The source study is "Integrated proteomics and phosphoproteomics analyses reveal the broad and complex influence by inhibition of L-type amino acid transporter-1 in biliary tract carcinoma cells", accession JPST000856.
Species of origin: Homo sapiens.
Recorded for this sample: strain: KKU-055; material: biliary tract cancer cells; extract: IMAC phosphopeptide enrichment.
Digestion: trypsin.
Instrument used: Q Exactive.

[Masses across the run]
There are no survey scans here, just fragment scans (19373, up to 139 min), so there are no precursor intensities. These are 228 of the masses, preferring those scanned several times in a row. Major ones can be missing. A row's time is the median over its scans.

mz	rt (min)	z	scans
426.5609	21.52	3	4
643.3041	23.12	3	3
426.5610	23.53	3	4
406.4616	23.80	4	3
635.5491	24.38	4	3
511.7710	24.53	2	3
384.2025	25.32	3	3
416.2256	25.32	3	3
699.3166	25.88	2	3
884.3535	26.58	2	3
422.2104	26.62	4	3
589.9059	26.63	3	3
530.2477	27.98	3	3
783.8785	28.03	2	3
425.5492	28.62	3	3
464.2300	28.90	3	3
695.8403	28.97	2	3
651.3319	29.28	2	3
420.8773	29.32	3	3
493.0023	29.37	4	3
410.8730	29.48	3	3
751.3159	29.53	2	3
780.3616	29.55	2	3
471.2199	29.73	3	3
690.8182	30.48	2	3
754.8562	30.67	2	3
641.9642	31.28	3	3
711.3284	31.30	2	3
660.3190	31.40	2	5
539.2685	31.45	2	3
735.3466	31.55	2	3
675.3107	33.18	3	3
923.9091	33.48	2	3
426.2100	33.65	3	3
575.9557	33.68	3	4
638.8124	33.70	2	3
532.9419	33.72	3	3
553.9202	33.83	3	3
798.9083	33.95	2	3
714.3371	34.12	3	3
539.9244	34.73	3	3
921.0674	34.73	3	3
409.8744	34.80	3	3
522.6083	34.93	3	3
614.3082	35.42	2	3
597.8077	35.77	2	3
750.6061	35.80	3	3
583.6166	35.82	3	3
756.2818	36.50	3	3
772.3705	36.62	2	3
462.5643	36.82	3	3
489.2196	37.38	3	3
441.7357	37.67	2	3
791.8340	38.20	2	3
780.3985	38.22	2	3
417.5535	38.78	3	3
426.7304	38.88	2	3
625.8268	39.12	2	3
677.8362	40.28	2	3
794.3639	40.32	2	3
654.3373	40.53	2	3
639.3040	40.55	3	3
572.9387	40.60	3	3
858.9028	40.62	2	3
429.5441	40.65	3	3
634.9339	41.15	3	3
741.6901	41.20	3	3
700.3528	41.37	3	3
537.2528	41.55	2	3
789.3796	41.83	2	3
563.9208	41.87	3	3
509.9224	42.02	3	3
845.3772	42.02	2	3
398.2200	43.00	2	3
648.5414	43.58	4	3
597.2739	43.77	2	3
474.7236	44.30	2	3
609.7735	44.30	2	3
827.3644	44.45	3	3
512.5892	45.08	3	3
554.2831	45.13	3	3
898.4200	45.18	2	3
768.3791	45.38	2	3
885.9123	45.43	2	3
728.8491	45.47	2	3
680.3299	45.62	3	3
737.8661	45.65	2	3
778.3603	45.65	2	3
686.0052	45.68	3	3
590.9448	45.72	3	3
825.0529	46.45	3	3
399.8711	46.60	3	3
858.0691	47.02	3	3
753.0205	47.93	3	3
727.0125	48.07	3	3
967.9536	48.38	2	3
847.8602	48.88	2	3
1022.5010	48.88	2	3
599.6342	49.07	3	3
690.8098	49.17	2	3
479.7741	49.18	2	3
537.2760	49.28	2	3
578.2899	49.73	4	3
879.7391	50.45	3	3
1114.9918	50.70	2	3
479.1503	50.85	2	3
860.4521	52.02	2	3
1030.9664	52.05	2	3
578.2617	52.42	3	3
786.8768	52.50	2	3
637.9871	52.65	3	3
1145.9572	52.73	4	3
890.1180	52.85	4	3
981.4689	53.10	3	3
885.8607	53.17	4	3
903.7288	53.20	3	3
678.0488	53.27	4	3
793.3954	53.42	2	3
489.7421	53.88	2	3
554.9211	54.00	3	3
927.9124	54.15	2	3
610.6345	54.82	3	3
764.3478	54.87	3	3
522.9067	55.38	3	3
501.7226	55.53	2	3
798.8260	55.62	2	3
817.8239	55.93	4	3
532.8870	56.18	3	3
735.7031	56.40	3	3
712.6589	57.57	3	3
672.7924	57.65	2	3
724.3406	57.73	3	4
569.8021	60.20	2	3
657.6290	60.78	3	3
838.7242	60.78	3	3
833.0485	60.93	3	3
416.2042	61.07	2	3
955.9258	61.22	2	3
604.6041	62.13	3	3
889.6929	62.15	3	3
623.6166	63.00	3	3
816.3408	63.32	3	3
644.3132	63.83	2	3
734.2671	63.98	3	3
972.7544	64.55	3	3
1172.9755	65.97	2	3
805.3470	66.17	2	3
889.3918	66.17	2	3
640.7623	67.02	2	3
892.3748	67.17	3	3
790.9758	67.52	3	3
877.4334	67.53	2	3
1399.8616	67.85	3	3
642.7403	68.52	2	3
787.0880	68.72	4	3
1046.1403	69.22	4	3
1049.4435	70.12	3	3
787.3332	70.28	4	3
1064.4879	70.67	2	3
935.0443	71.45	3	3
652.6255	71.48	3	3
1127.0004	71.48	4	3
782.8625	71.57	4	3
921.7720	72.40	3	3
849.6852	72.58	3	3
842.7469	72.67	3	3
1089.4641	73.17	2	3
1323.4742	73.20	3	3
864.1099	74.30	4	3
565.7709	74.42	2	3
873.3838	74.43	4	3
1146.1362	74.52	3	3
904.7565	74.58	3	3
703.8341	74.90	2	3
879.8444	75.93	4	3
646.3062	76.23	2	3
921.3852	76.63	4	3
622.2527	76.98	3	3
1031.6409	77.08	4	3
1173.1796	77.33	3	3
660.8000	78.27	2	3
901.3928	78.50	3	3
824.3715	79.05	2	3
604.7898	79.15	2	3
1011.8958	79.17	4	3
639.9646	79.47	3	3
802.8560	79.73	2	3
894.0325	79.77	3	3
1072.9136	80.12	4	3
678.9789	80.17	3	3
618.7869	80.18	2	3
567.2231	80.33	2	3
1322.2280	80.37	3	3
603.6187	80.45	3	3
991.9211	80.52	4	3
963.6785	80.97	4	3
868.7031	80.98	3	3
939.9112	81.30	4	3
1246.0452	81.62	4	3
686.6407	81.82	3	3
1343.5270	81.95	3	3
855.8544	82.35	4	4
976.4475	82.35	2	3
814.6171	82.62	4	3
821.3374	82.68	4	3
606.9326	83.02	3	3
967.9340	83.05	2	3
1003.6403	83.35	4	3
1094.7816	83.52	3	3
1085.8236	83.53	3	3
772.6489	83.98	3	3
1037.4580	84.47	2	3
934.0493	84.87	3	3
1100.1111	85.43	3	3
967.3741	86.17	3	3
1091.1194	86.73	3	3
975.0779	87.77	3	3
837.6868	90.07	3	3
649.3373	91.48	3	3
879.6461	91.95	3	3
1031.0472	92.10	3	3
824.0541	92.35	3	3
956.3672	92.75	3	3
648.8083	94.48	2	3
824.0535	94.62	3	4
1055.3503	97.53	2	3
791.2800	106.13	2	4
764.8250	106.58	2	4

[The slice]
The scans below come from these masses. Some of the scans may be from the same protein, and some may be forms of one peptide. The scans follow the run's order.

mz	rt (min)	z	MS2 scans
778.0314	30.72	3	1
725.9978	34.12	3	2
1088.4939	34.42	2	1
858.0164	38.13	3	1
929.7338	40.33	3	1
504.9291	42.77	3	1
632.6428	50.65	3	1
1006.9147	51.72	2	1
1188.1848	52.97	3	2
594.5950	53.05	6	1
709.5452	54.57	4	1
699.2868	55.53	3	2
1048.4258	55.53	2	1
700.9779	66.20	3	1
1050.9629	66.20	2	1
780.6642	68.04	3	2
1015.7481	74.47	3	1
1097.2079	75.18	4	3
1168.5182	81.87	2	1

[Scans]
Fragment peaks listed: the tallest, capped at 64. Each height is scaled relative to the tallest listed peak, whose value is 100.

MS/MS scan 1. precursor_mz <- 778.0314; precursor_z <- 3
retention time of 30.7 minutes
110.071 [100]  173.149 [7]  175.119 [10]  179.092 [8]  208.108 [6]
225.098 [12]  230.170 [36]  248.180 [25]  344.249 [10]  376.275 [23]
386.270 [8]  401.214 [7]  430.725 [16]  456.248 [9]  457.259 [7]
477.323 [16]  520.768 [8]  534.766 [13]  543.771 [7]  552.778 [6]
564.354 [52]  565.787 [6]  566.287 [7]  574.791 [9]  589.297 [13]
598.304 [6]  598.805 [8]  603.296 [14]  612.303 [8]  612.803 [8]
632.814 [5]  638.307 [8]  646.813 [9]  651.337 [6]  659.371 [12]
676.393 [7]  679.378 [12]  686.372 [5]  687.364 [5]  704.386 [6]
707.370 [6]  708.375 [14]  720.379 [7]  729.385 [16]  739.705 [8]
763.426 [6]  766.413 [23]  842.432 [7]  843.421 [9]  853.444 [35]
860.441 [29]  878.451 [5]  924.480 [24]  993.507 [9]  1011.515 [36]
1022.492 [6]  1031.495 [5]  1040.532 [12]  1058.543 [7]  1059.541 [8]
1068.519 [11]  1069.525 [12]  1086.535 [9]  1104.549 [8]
Call: (tmt)-RGSSSSS(ph)PEHSASSDSTK(tmt)
Match confidence: more likely than not, 80%
Other candidates: (tmt)-RGSSSS(ph)SPEHSASSDSTK(tmt) [less likely, 15%]
These differ only in where the modification sits.
Protein: Ubiquitin carboxyl-terminal hydrolase 36 (USP36, Q9P275)
Fragment matches under the best match: H immonium at 110.071 | HS internal at 225.098 | cleaved tag at 230.170 | y1 at 376.275 | b1 at 386.270 | b7-H3PO4²⁺ at 430.725 | y2 at 477.323 | b9-H3PO4²⁺ at 543.771 | y3 at 564.354 | y9-H2O²⁺ at 565.787 | y9-H2O²⁺ iso1 at 566.287 | y9²⁺ at 574.791 | b10-H3PO4²⁺ at 612.303 | b10-H3PO4²⁺ iso1 at 612.803 | a5 at 676.393 | y4 at 679.378 | b5-H2O at 686.372 | b5-NH3 at 687.364 | b5 at 704.386 | y5 at 766.413 | y6 at 853.444 | b7-H3PO4 at 860.441 | y7 at 924.480 | y8-H2O at 993.507 | y8 at 1011.515 | b9-H3PO4 at 1086.535

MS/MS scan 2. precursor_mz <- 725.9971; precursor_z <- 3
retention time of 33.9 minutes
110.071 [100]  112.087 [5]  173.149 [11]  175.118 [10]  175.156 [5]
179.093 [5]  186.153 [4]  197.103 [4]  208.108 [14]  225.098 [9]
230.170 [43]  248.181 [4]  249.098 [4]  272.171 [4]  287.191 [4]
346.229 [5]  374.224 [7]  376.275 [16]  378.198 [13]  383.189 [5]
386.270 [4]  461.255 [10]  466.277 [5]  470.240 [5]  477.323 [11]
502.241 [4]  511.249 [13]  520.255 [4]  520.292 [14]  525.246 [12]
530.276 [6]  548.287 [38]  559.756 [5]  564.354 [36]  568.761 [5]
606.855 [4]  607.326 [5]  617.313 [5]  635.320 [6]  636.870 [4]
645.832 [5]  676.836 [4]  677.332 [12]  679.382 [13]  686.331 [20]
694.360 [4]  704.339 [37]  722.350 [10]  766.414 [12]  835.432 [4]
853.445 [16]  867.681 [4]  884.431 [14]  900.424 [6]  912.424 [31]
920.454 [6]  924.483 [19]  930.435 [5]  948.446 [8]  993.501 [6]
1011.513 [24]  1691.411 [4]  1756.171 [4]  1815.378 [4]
Call: (tmt)-GSSSSS(ph)PEHSASSDSTK(tmt)
Match confidence: about even, 60%
Other candidates: (tmt)-GSSSSSPEHS(ph)ASSDSTK(tmt) [about even, 40%]
These differ only in where the modification sits.
Protein: Ubiquitin carboxyl-terminal hydrolase 36 (USP36, Q9P275)
Fragment matches under the best match: H immonium at 110.071 | HS-CO internal at 197.103 | HS internal at 225.098 | cleaved tag at 230.170 | b1 at 287.191 | a2 at 346.229 | b2 at 374.224 | y1 at 376.275 | b3 at 461.255 | y2 at 477.323 | a4 at 520.292 | b4-H2O at 530.276 | b4 at 548.287 | y3 at 564.354 | a5 at 607.326 | b5-H2O at 617.313 | b5 at 635.320 | y4 at 679.382 | b6-H3PO4 at 704.339 | y12-H3PO4²⁺ at 722.350 | y5 at 766.414 | y6-H2O at 835.432 | y6 at 853.445 | y7 at 924.483 | b8-H3PO4 at 930.435 | y8-H2O at 993.501 | y8 at 1011.513

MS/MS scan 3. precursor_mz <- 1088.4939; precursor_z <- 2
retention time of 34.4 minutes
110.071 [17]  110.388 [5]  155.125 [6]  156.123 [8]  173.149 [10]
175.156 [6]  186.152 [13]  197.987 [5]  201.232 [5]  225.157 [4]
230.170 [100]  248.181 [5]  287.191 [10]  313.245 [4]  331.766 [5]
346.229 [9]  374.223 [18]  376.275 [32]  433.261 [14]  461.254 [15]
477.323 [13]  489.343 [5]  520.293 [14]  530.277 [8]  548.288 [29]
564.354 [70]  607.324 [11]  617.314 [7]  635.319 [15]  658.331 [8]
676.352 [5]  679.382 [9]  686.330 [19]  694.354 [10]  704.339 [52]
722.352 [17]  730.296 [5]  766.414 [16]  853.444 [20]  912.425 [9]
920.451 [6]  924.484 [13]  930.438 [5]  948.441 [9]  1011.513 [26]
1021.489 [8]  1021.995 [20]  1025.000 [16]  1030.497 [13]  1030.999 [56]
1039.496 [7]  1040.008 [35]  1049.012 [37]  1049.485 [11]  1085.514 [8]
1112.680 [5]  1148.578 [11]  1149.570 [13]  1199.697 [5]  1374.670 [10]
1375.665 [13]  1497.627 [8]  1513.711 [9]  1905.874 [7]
Call: (tmt)-GSSSSS(ph)PEHSASSDSTK(tmt)
Match confidence: almost certain, 98%
Protein: Ubiquitin carboxyl-terminal hydrolase 36 (USP36, Q9P275)
Fragment matches: H immonium at 110.071 | cleaved tag at 230.170 | b1 at 287.191 | a2 at 346.229 | b2 at 374.223 | y1 at 376.275 | a3 at 433.261 | b3 at 461.254 | y2 at 477.323 | a4 at 520.293 | b4-H2O at 530.277 | b4 at 548.288 | y3 at 564.354 | a5 at 607.324 | b5-H2O at 617.314 | b5 at 635.319 | y4 at 679.382 | b6-H3PO4 at 704.339 | y12-H3PO4²⁺ at 722.352 | y5 at 766.414 | y6 at 853.444 | y7 at 924.484 | b8-H3PO4 at 930.438 | y8 at 1011.513 | prec-H3PO4²⁺ at 1039.496 | y9 at 1148.578 | y11 at 1374.670 | y11 iso1 at 1375.665

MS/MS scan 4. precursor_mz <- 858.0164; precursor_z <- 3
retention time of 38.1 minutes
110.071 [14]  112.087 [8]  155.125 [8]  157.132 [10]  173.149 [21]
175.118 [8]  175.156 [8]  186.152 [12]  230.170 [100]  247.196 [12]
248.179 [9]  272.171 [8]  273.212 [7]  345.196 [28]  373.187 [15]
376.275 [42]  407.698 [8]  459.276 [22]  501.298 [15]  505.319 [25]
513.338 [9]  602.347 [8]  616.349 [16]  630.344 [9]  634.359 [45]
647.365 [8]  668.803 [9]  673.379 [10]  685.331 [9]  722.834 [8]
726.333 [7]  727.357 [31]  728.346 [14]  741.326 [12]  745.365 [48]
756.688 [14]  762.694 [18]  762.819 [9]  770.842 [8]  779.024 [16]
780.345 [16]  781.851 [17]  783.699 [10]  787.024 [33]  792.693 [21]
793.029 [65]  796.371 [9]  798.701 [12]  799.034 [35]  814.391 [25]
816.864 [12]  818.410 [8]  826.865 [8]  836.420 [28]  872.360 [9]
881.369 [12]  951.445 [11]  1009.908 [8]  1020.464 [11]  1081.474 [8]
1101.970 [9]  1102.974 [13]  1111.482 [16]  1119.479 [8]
Call: (tmt)-DREDS(ph)PERC(cam)S(ph)DSDEEK(tmt)
Match confidence: highly likely, 95%
Protein: Clathrin interactor 1 (CLINT1, Q14677)
Fragment matches: R-NH3 immonium at 112.087 | cleaved tag at 230.170 | b1 at 345.196 | b4²⁺ at 373.187 | y1 at 376.275 | b5-H3PO4²⁺ at 407.698 | b2 at 501.298 | y2 at 505.319 | a3 at 602.347 | y3-H2O at 616.349 | b3 at 630.344 | y3 at 634.359 | y9-H3PO4²⁺ at 668.803 | b4-H2O at 727.357 | b4-NH3 at 728.346 | b4 at 745.365 | y11-H3PO4²⁺ at 781.851 | b5-H3PO4 at 814.391 | y5-H2O at 818.410 | y5 at 836.420 | y6 at 951.445 | y7-H3PO4 at 1020.464

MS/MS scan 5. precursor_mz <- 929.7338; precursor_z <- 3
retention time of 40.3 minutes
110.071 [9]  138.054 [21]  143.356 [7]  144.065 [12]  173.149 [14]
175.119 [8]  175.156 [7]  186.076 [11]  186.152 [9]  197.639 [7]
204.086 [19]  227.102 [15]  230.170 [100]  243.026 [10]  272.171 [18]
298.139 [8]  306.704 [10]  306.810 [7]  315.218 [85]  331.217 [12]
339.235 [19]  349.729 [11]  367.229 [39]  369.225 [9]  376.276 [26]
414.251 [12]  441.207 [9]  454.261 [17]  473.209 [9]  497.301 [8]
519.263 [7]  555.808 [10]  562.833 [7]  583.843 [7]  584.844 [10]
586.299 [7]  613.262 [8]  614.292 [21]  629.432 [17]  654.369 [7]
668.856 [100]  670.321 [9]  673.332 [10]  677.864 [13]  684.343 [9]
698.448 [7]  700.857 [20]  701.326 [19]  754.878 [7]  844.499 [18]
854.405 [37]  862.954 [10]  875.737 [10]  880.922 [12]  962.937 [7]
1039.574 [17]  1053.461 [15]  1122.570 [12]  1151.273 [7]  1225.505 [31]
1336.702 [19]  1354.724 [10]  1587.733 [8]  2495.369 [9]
Call: (tmt)-HSC(cam)SPM(ox)GDGDPEAM(ox)EES(ph)PRK(tmt)
Match confidence: almost certain, 99%
Protein: Ubiquitin carboxyl-terminal hydrolase 36 (USP36, Q9P275)
Fragment matches: H immonium at 110.071 | cleaved tag at 230.170 | PEA internal at 298.139 | y3-NH3²⁺ at 306.704 | y3²⁺ at 315.218 | a1 at 339.235 | y4-H3PO4²⁺ at 349.729 | b1 at 367.229 | y1 at 376.276 | y5-H3PO4²⁺ at 414.251 | b2 at 454.261 | b6²⁺ at 473.209 | a3 at 586.299 | b3 at 614.292 | y3 at 629.432 | a4 at 673.332 | y4-H3PO4 at 698.448 | y10-H3PO4²⁺ at 700.857 | b4 at 701.326 | b8-CH4SO at 1053.461 | b10-CH4SO at 1225.505

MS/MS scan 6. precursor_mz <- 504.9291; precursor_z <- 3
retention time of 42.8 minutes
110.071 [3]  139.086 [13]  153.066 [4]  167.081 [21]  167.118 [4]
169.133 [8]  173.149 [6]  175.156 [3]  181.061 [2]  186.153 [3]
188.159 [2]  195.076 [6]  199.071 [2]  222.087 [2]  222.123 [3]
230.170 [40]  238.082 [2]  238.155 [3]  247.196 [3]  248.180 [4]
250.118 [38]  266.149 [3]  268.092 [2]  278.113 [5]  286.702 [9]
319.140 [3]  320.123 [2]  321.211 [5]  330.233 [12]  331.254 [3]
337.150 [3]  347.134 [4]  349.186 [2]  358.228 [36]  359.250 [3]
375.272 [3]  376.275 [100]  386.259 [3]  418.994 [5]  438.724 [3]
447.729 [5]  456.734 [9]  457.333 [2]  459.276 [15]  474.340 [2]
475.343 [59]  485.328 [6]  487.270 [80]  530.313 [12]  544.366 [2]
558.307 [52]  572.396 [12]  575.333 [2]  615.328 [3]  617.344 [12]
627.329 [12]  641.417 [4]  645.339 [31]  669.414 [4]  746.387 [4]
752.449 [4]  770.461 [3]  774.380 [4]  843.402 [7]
Call: (tmt)-QEASES(ph)PVK(tmt)
Match confidence: almost certain, 99%
Protein: Forkhead box protein K2 (FOXK2, Q01167)
Fragment matches: cleaved tag at 230.170 | y3²⁺ at 286.702 | y4-H3PO4²⁺ at 321.211 | a1 at 330.233 | b1 at 358.228 | y1-NH3 at 359.250 | y1 at 376.275 | y2-H2O at 457.333 | a2 at 459.276 | y2 at 475.343 | b2 at 487.270 | a3 at 530.313 | b3 at 558.307 | y3 at 572.396 | a4 at 617.344 | b4-H2O at 627.329 | y4-H3PO4 at 641.417 | b4 at 645.339 | a5 at 746.387 | y5-H3PO4 at 770.461 | b5 at 774.380 | b6-H3PO4 at 843.402

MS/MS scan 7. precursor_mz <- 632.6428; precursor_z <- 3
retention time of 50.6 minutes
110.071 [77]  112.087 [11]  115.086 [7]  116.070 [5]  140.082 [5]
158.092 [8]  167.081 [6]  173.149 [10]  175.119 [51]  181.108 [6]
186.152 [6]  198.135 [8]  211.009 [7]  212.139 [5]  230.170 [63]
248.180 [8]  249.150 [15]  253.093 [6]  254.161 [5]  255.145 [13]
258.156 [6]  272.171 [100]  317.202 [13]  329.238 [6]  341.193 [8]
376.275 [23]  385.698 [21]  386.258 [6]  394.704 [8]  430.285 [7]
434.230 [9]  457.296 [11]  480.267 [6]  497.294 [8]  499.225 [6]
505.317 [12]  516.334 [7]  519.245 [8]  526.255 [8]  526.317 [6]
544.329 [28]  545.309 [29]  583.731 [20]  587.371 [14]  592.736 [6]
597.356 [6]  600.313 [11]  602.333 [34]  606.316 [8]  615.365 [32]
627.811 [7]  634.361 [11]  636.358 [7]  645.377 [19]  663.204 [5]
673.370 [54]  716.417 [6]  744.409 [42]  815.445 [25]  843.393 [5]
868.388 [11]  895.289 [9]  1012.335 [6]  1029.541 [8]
Call: (tmt)-VGASAHDDS(ph)LEEK(tmt)
Match confidence: almost certain, 99%
Protein: Structure-specific endonuclease subunit SLX4 (SLX4, Q8IY92)
Fragment matches: H immonium at 110.071 | cleaved tag at 230.170 | b1 at 329.238 | y1 at 376.275 | b2 at 386.258 | b7²⁺ at 434.230 | b3 at 457.296 | y2 at 505.317 | a4 at 516.334 | b9-H3PO4²⁺ at 526.255 | b4-H2O at 526.317 | b4 at 544.329 | a5 at 587.371 | b5-H2O at 597.356 | b5 at 615.365 | y9-H3PO4²⁺ at 627.811 | y3 at 634.361

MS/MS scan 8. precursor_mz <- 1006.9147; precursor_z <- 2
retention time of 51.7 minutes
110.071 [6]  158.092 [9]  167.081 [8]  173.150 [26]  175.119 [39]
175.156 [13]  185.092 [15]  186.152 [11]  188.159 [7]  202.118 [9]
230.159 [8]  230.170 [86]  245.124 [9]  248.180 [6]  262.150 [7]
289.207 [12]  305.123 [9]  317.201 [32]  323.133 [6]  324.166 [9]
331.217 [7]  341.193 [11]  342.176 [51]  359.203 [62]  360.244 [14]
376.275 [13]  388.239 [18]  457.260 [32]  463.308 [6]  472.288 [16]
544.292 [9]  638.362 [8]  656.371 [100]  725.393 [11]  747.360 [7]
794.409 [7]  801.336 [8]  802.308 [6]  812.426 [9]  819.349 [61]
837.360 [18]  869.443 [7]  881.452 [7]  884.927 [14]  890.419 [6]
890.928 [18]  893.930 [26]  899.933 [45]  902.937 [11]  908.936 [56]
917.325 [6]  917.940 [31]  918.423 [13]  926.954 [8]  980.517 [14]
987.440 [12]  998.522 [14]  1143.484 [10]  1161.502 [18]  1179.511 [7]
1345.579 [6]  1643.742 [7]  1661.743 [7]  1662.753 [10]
Call: (tmt)-SAS(ph)SC(cam)DVSSS(ph)PSLPSR
Match confidence: more likely than not, 70%
Other candidates: (tmt)-SASS(ph)C(cam)DVSSS(ph)PSLPSR [less likely, 15%]; (tmt)-SAS(ph)SC(cam)DVSSSPS(ph)LPSR [less likely, 5%]
These differ only in where the modification sits.
Protein: GATOR1 complex protein DEPDC5 (DEPDC5, O75140)
Fragment matches under the best match: y1-NH3 at 158.092 | PS-H2O internal at 167.081 | y1 at 175.119 | PS internal at 185.092 | cleaved tag at 230.170 | y2-NH3 at 245.124 | y2 at 262.150 | a1 at 289.207 | b1 at 317.201 | y3-H2O at 341.193 | y3-NH3 at 342.176 | y3 at 359.203 | a2 at 360.244 | b2 at 388.239 | b3-H3PO4 at 457.260 | y4 at 472.288 | b4-H3PO4 at 544.292 | y6-H2O at 638.362 | y6 at 656.371 | y7-H3PO4 at 725.393 | y8-H3PO4 at 812.426 | b6-H3PO4 at 819.349 | b6 at 917.325 | b7-H3PO4 at 918.423 | y10-H3PO4 at 998.522

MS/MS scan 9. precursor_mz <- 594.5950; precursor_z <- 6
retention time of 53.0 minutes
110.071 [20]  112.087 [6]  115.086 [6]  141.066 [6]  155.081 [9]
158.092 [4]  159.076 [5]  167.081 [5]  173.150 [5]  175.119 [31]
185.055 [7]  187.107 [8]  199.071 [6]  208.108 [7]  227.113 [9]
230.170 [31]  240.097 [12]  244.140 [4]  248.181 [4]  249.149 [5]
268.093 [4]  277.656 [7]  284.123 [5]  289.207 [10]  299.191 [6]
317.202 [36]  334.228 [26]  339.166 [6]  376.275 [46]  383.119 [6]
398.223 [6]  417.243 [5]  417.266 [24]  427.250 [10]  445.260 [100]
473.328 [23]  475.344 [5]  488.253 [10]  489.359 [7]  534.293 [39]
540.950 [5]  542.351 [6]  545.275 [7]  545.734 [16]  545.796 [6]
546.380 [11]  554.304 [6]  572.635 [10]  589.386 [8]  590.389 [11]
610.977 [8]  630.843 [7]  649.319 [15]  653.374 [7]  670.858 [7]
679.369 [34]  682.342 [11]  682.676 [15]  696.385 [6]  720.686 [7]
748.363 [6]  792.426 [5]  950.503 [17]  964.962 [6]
Call: (tmt)-SQPPGEDS(ph)DT(ph)DVDDDSRPPGRPAEVHLER
Match confidence: about even, 55%
Other candidates: (tmt)-SQPPGEDS(ph)DTDVDDDS(ph)RPPGRPAEVHLER [less likely, 30%]; (tmt)-SQPPGEDSDT(ph)DVDDDS(ph)RPPGRPAEVHLER [less likely, 10%]
These differ only in where the modification sits.
Protein: Mediator of DNA damage checkpoint protein 1 (MDC1, Q14676)
Fragment matches under the best match: H immonium at 110.071 | R-NH3 immonium at 112.087 | PG internal at 155.081 | y1-NH3 at 158.092 | y1 at 175.119 | cleaved tag at 230.170 | SR internal at 244.140 | y4²⁺ at 277.656 | PGE internal at 284.123 | a1 at 289.207 | b1 at 317.202 | y3 at 417.243 | a2 at 417.266 | b2-H2O at 427.250 | b2 at 445.260 | y14³⁺ at 534.293 | y4 at 554.304 | y15³⁺ at 572.635 | y16³⁺ at 610.977 | y11²⁺ at 630.843 | y17³⁺ at 649.319 | y5 at 653.374 | y12-NH3²⁺ at 670.858 | y12²⁺ at 679.369 | y18³⁺ at 682.342 | y18³⁺ iso1 at 682.676 | b5 at 696.385 | y19³⁺ at 720.686 | y14-NH3²⁺ at 792.426 | y8 at 950.503 | y17-NH3²⁺ at 964.962

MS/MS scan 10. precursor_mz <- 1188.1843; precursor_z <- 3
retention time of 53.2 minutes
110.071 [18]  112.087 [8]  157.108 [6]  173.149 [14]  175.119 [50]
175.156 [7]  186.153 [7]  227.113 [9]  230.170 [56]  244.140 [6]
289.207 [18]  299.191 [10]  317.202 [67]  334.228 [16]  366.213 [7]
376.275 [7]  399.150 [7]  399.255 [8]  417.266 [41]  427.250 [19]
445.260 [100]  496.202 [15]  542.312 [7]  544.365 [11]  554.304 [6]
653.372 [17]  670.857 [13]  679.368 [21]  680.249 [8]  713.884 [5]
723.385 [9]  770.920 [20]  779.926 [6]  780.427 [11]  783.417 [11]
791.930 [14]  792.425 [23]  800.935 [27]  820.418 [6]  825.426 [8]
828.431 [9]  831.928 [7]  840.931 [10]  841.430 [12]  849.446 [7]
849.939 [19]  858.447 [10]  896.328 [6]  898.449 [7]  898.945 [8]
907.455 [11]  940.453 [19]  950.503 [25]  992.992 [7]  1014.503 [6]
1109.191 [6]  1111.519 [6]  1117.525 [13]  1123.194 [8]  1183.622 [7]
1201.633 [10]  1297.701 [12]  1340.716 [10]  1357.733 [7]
Call: (tmt)-SQPPGEDS(ph)DTDVDDDS(ph)RPPGRPAEVHLER
Match confidence: about even, 40%
Other candidates: (tmt)-SQPPGEDS(ph)DT(ph)DVDDDSRPPGRPAEVHLER [about even, 40%]; (tmt)-SQPPGEDSDT(ph)DVDDDS(ph)RPPGRPAEVHLER [less likely, 10%]
These differ only in where the modification sits.
Protein: Mediator of DNA damage checkpoint protein 1 (MDC1, Q14676)
Fragment matches under the best match: H immonium at 110.071 | R-NH3 immonium at 112.087 | y1-H2O at 157.108 | y1 at 175.119 | cleaved tag at 230.170 | a1 at 289.207 | b1 at 317.202 | PGED internal at 399.150 | a2 at 417.266 | b2-H2O at 427.250 | b2 at 445.260 | PPGED internal at 496.202 | b3 at 542.312 | y4 at 554.304 | y5 at 653.372 | y12-NH3²⁺ at 670.857 | y12²⁺ at 679.368 | y14-H3PO4²⁺ at 791.930 | y14-H3PO4²⁺ iso1 at 792.425 | b6 at 825.426 | y15-H3PO4²⁺ at 849.446 | b7 at 940.453 | y8 at 950.503 | y12-NH3 at 1340.716 | y12 at 1357.733

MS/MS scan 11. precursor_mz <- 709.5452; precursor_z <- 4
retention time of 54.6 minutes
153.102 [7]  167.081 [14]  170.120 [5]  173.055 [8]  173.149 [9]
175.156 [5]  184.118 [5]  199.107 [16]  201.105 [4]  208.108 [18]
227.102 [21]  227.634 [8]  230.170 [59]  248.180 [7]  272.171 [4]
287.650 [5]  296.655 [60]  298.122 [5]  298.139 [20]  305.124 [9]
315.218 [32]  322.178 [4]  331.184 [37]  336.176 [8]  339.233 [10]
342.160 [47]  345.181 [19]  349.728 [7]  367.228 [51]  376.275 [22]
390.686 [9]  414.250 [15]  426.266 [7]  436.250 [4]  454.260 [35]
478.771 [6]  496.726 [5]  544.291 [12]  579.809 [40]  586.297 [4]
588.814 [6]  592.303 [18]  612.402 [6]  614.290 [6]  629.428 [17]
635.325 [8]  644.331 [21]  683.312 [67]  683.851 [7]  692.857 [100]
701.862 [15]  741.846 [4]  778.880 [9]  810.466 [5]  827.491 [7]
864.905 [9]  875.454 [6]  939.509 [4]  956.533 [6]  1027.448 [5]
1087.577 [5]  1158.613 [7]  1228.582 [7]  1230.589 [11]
Against scan 5, the neutral mass is about 47.97 Da heavier. Recurring here: that scan's b1, b2, b3, y1, y3 and y3²⁺.
Call: (tmt)-HSC(cam)S(ph)PMGDGDPEAMEES(ph)PRK(tmt)
Match confidence: almost certain, 99%
Protein: Ubiquitin carboxyl-terminal hydrolase 36 (USP36, Q9P275)
Fragment matches: GD internal at 173.055 | b1²⁺ at 184.118 | PE-CO internal at 199.107 | PE internal at 227.102 | b2²⁺ at 227.634 | cleaved tag at 230.170 | PEA internal at 298.139 | y3²⁺ at 315.218 | a1 at 339.233 | b4-H3PO4²⁺ at 342.160 | y4-H3PO4²⁺ at 349.728 | b1 at 367.228 | y1 at 376.275 | b5-H3PO4²⁺ at 390.686 | y5-H3PO4²⁺ at 414.250 | a2 at 426.266 | b2-H2O at 436.250 | b2 at 454.260 | y6-H3PO4²⁺ at 478.771 | y7-H3PO4²⁺ at 544.291 | y8-H3PO4²⁺ at 579.809 | a3 at 586.297 | y3-NH3 at 612.402 | b3 at 614.290 | y3 at 629.428 | y9-H3PO4²⁺ at 644.331 | b4-H3PO4 at 683.312 | y10-H3PO4²⁺ at 692.857 | y10²⁺ at 741.846 | y12-H3PO4²⁺ at 778.880 | y5-H3PO4 at 827.491 | y14-H3PO4²⁺ at 864.905 | y6-H3PO4 at 956.533 | y7-H3PO4 at 1087.577 | y8-H3PO4 at 1158.613

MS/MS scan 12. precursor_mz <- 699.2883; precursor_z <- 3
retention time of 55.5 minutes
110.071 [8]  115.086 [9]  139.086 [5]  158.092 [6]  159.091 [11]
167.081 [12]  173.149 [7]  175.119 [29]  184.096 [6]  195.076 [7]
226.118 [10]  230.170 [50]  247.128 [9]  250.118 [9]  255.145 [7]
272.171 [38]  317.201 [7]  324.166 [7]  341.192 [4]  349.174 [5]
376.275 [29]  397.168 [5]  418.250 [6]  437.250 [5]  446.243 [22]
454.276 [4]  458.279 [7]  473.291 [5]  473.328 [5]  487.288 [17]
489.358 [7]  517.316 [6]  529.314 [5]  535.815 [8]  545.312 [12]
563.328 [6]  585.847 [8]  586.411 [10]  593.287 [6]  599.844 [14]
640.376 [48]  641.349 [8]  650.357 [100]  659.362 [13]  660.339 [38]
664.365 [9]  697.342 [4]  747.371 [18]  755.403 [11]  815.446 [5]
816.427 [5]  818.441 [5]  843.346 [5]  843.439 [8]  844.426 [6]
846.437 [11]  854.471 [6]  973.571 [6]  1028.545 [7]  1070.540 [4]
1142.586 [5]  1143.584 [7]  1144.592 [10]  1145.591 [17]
Call: (tmt)-S(ph)PSSDSWTC(cam)ADTSTER
Match confidence: less likely, 15%
Other candidates: (tmt)-SPSS(ph)DSWTC(cam)ADTSTER [less likely, 15%]; (tmt)-SPSSDS(ph)WTC(cam)ADTSTER [less likely, 15%]; (tmt)-SPS(ph)SDSWTC(cam)ADTSTER [less likely, 10%]
These differ only in where the modification sits.
Protein: ADP-ribosylation factor GTPase-activating protein 1 (ARFGAP1, Q8N6T3), if the peptide is right
Fragment matches under the best match: y1-NH3 at 158.092 | W immonium at 159.091 | y1 at 175.119 | cleaved tag at 230.170 | b1 at 397.168 | y5 at 593.287

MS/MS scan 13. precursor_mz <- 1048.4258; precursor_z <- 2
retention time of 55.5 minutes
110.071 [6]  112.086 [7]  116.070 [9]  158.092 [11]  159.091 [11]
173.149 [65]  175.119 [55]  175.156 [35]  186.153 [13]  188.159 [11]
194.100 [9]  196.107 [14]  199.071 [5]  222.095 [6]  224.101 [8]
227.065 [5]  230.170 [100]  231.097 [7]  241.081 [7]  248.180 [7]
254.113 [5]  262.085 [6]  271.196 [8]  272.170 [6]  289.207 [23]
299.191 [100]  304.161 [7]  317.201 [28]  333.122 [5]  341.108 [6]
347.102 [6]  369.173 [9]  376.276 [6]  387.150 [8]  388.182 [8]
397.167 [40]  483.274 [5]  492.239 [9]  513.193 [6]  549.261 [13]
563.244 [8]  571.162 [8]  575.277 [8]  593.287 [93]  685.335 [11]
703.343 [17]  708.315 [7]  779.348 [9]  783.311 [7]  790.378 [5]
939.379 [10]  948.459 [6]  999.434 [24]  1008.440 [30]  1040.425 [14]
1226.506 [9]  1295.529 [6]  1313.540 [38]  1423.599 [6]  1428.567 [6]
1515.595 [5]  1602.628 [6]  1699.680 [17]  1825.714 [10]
Call: (tmt)-S(ph)PSSDSWTC(cam)ADTSTER
Match confidence: almost certain, 99%
Protein: ADP-ribosylation factor GTPase-activating protein 1 (ARFGAP1, Q8N6T3)
Fragment matches: R-NH3 immonium at 112.086 | y1-NH3 at 158.092 | W immonium at 159.091 | y1 at 175.119 | cleaved tag at 230.170 | TE internal at 231.097 | TC(cam) internal at 262.085 | y2 at 304.161 | TC(cam)A internal at 333.122 | C(cam)AD internal at 347.102 | a1 at 369.173 | PSSD internal at 387.150 | y3-NH3 at 388.182 | b1 at 397.167 | b3-H3PO4 at 483.274 | y4 at 492.239 | b3-H2O at 563.244 | y5-H2O at 575.277 | y5 at 593.287 | b5-H3PO4 at 685.335 | y6 at 708.315 | y7 at 779.348 | b5 at 783.311 | y8 at 939.379 | prec-H3PO4²⁺ at 999.434 | y9 at 1040.425 | y10 at 1226.506 | y11-H2O at 1295.529 | y11 at 1313.540 | y12 at 1428.567 | y13 at 1515.595 | y14 at 1602.628 | y15 at 1699.680

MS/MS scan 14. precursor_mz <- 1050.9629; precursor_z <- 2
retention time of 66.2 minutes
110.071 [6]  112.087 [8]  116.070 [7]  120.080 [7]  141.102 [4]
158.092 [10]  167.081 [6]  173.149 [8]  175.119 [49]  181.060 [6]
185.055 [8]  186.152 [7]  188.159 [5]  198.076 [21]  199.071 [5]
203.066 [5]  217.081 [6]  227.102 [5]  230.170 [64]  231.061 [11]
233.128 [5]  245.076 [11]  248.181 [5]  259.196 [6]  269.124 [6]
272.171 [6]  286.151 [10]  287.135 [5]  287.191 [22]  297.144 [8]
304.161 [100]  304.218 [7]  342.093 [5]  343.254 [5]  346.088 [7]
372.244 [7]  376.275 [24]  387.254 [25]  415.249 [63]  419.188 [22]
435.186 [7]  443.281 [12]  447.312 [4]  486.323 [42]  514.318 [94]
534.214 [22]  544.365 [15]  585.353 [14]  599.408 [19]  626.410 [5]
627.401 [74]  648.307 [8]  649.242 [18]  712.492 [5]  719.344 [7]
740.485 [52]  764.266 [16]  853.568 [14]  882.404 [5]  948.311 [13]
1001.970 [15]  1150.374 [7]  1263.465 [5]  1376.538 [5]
Call: (tmt)-GQVIIISDS(ph)DDDDDER
Match confidence: highly likely, 95%
Protein: Probable helicase senataxin (SETX, Q7Z333)
Fragment matches: R-NH3 immonium at 112.087 | y1-NH3 at 158.092 | y1 at 175.119 | SD-H2O internal at 185.055 | SD internal at 203.066 | DE-CO internal at 217.081 | cleaved tag at 230.170 | DD internal at 231.061 | DE internal at 245.076 | a1 at 259.196 | y2-H2O at 286.151 | y2-NH3 at 287.135 | b1 at 287.191 | y2 at 304.161 | DDD internal at 346.088 | a2 at 387.254 | b2 at 415.249 | y3 at 419.188 | a3 at 486.323 | b3 at 514.318 | y4 at 534.214 | a4 at 599.408 | b4 at 627.401 | y5 at 649.242 | a5 at 712.492 | b5 at 740.485 | y6 at 764.266 | b6 at 853.568 | y8-H3PO4 at 948.311 | prec-H3PO4²⁺ at 1001.970 | y10-H3PO4 at 1150.374 | y11-H3PO4 at 1263.465 | y12-H3PO4 at 1376.538

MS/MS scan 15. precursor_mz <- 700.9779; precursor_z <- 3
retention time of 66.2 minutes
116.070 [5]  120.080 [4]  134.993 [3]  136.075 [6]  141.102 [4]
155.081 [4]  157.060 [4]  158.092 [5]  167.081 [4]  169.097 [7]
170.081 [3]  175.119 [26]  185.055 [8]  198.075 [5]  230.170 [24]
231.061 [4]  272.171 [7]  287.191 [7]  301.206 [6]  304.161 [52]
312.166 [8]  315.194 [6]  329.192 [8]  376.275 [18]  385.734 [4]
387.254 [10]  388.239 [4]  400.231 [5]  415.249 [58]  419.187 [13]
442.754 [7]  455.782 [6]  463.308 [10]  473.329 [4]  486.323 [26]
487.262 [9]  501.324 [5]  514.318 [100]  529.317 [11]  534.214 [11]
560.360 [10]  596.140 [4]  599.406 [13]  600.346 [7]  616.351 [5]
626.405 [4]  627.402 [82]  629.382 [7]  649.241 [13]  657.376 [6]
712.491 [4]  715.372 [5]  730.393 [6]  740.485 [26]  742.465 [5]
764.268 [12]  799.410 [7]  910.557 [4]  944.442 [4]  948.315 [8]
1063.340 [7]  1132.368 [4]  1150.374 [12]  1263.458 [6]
The same neutral mass as scan 14, in a different charge state and at about the same time. Recurring here: scan 14's b4, b5, y1, y2, y3, y4, y5 and y6.
Call: (tmt)-GQVIIISDS(ph)DDDDDER
Match confidence: highly likely, 95%
Other candidates: (tmt)-GQVIIIS(ph)DSDDDDDER [less likely, 5%]
These differ only in where the modification sits.
Protein: Probable helicase senataxin (SETX, Q7Z333)
Fragment matches under the best match: y1-NH3 at 158.092 | y1 at 175.119 | cleaved tag at 230.170 | DD internal at 231.061 | b1 at 287.191 | y2 at 304.161 | a2 at 387.254 | b2 at 415.249 | y3 at 419.187 | a3 at 486.323 | b3 at 514.318 | y4 at 534.214 | a4 at 599.406 | b4 at 627.402 | y5 at 649.241 | a5 at 712.491 | b5 at 740.485 | y6 at 764.268 | y8-H3PO4 at 948.315 | y9-H3PO4 at 1063.340 | y10-H3PO4 at 1150.374 | y11-H3PO4 at 1263.458

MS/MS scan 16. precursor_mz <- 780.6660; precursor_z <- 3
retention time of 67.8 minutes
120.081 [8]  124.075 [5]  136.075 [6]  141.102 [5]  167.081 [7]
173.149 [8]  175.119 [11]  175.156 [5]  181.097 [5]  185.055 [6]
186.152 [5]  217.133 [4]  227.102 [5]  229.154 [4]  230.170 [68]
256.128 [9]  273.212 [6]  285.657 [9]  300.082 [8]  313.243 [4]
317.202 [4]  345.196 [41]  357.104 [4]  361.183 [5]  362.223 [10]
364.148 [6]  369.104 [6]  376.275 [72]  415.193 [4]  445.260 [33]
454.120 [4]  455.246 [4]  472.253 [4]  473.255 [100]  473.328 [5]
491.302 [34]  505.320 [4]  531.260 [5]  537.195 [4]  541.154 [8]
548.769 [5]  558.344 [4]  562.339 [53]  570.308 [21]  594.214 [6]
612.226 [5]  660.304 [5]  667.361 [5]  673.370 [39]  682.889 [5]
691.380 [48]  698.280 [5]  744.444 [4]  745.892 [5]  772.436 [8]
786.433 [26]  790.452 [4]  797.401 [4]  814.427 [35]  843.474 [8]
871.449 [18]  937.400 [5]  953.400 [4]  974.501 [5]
Call: (tmt)-DQPPFGDS(ph)DDS(ph)VEADK(tmt)
Match confidence: almost certain, 99%
Protein: Mediator of DNA damage checkpoint protein 1 (MDC1, Q14676)
Fragment matches: F immonium at 120.081 | cleaved tag at 230.170 | a1 at 317.202 | b1 at 345.196 | y1 at 376.275 | a2 at 445.260 | b2-H2O at 455.246 | b2 at 473.255 | y2 at 491.302 | y3 at 562.339 | b3 at 570.308 | b4 at 667.361 | y4-H2O at 673.370 | y4 at 691.380 | y5-H2O at 772.436 | a5 at 786.433 | y5 at 790.452 | b5-NH3 at 797.401 | b5 at 814.427 | b6 at 871.449 | y7-H3PO4 at 974.501

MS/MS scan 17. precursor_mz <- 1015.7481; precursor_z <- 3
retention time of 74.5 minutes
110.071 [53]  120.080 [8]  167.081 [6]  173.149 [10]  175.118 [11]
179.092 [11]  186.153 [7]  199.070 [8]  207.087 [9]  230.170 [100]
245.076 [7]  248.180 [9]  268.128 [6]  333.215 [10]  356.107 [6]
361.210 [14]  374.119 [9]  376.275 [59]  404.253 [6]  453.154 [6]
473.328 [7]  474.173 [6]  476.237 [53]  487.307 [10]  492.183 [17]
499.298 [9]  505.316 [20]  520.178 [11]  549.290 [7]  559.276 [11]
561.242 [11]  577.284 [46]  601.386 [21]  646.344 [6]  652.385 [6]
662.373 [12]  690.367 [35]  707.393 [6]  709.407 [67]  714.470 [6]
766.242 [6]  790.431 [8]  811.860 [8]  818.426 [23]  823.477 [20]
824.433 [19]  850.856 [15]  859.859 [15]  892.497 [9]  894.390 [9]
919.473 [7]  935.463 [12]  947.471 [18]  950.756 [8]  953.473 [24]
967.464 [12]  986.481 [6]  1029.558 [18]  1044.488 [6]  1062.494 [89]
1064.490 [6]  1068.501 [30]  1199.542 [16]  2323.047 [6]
Call: (tmt)-MDTIQEDPS(ph)TDS(ph)HMDEDGFEK(tmt)
Match confidence: about even, 40%
Other candidates: (tmt)-MDTIQEDPS(ph)T(ph)DSHMDEDGFEK(tmt) [less likely, 30%]; (tmt)-MDTIQEDPST(ph)DS(ph)HMDEDGFEK(tmt) [less likely, 25%]
These differ only in where the modification sits.
Protein: Disintegrin and metalloproteinase domain-containing protein 17 (ADAM17, P78536)
Fragment matches under the best match: H immonium at 110.071 | F immonium at 120.080 | cleaved tag at 230.170 | ED internal at 245.076 | a1 at 333.215 | b1 at 361.210 | y1 at 376.275 | b2 at 476.237 | y2-H2O at 487.307 | y2 at 505.316 | a3 at 549.290 | b3-H2O at 559.276 | b3 at 577.284 | y3 at 652.385 | a4 at 662.373 | b4 at 690.367 | y4 at 709.407 | a5 at 790.431 | b5 at 818.426 | y5 at 824.433 | a6 at 919.473 | y6-H2O at 935.463 | b6 at 947.471 | y6 at 953.473 | b7-H2O at 1044.488 | b7 at 1062.494 | y7 at 1068.501 | y8 at 1199.542

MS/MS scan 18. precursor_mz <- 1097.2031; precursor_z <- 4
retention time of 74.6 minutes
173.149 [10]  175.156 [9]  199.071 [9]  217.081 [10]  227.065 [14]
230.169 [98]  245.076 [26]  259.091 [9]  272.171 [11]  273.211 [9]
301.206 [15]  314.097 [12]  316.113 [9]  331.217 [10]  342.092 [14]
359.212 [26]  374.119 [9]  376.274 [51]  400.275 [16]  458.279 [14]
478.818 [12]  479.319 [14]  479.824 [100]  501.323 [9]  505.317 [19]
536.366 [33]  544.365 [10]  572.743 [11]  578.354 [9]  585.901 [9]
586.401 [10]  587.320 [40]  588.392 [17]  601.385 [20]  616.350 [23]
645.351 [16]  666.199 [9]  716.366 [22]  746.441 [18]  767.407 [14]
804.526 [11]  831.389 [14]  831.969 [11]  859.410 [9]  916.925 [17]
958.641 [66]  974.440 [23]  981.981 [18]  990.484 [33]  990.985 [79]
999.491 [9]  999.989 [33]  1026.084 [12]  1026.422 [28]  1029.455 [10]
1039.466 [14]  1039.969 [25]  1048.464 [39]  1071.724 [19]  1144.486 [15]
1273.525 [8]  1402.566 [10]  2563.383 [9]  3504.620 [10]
Call: no confident match

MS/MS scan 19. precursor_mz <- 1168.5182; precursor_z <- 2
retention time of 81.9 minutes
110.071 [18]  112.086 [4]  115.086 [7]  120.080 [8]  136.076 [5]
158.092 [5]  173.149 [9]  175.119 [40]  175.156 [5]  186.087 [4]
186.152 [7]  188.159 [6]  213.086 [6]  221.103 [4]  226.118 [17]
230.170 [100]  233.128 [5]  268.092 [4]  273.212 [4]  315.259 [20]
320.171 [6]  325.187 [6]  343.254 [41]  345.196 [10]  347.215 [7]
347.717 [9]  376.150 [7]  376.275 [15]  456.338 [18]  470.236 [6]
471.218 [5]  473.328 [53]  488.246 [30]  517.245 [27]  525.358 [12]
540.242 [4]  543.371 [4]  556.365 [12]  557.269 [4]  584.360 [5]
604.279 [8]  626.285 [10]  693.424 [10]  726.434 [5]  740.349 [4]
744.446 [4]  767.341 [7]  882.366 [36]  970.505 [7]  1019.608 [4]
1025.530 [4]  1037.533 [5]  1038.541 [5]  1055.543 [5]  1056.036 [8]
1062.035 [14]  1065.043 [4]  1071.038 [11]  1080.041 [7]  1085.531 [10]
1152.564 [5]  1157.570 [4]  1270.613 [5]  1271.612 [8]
Call: (tmt)-LLSS(ph)NEDDANILSS(ph)PTDR
Match confidence: more likely than not, 80%
Other candidates: (tmt)-LLS(ph)SNEDDANILSS(ph)PTDR [less likely, 10%]
These differ only in where the modification sits.
Protein: Mediator of RNA polymerase II transcription subunit 24 (MED24, O75448)
Fragment matches under the best match: R-NH3 immonium at 112.086 | y1-NH3 at 158.092 | y1 at 175.119 | cleaved tag at 230.170 | a1 at 315.259 | b1 at 343.254 | b2 at 456.338 | y4-H2O at 470.236 | y4-NH3 at 471.218 | y4 at 488.246 | b3-H2O at 525.358 | b3 at 543.371 | y5-H3PO4 at 557.269 | b5-H3PO4 at 726.434 | b7-H3PO4 at 970.505 | y10-H3PO4 at 1055.543 | b8-H3PO4 at 1085.531 | b10-H3PO4 at 1270.613

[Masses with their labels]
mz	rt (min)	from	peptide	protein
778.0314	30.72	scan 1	(tmt)-RGSSSSS(ph)PEHSASSDSTK(tmt) (site uncertain)	USP36
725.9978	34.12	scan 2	(tmt)-GSSSSS(ph)PEHSASSDSTK(tmt) (site uncertain)	USP36
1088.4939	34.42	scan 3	(tmt)-GSSSSS(ph)PEHSASSDSTK(tmt)	USP36
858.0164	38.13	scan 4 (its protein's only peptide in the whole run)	(tmt)-DREDS(ph)PERC(cam)S(ph)DSDEEK(tmt)	CLINT1 (rests on one peptide)
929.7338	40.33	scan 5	(tmt)-HSC(cam)SPM(ox)GDGDPEAM(ox)EES(ph)PRK(tmt)	USP36
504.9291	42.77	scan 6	(tmt)-QEASES(ph)PVK(tmt)	FOXK2
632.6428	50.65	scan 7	(tmt)-VGASAHDDS(ph)LEEK(tmt)	SLX4
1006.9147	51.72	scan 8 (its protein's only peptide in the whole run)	(tmt)-SAS(ph)SC(cam)DVSSS(ph)PSLPSR (site uncertain)	DEPDC5 (rests on one peptide)
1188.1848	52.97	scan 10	(tmt)-SQPPGEDS(ph)DTDVDDDS(ph)RPPGRPAEVHLER (site uncertain)	MDC1
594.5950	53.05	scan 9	(tmt)-SQPPGEDS(ph)DT(ph)DVDDDSRPPGRPAEVHLER (site uncertain)	MDC1
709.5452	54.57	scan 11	(tmt)-HSC(cam)S(ph)PMGDGDPEAMEES(ph)PRK(tmt)	USP36
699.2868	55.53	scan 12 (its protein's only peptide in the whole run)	(tmt)-S(ph)PSSDSWTC(cam)ADTSTER (only a guess)	ARFGAP1, if the peptide is right (rests on one peptide)
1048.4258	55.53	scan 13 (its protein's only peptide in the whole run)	(tmt)-S(ph)PSSDSWTC(cam)ADTSTER	ARFGAP1 (rests on one peptide)
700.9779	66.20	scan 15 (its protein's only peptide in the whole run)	(tmt)-GQVIIISDS(ph)DDDDDER (site uncertain)	SETX (rests on one peptide)
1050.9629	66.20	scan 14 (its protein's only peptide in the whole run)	(tmt)-GQVIIISDS(ph)DDDDDER	SETX (rests on one peptide)
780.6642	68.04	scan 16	(tmt)-DQPPFGDS(ph)DDS(ph)VEADK(tmt)	MDC1
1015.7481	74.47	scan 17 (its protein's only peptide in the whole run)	(tmt)-MDTIQEDPS(ph)TDS(ph)HMDEDGFEK(tmt) (site uncertain)	ADAM17 (rests on one peptide)
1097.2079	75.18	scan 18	not assigned	-
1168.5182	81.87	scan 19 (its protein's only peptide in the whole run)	(tmt)-LLSS(ph)NEDDANILSS(ph)PTDR (site uncertain)	MED24 (rests on one peptide)

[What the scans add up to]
- Scans 1, 2, 3, 5 and 11: 3 peptides of Ubiquitin carboxyl-terminal hydrolase 36 (USP36, Q9P275). These scans cover residues 608-625 and 936-955 of its 1123 residues.
- Scans 9, 10 and 16: 2 peptides of Mediator of DNA damage checkpoint protein 1 (MDC1, Q14676). These scans cover residues 292-320 and 488-503 of its 2089 residues.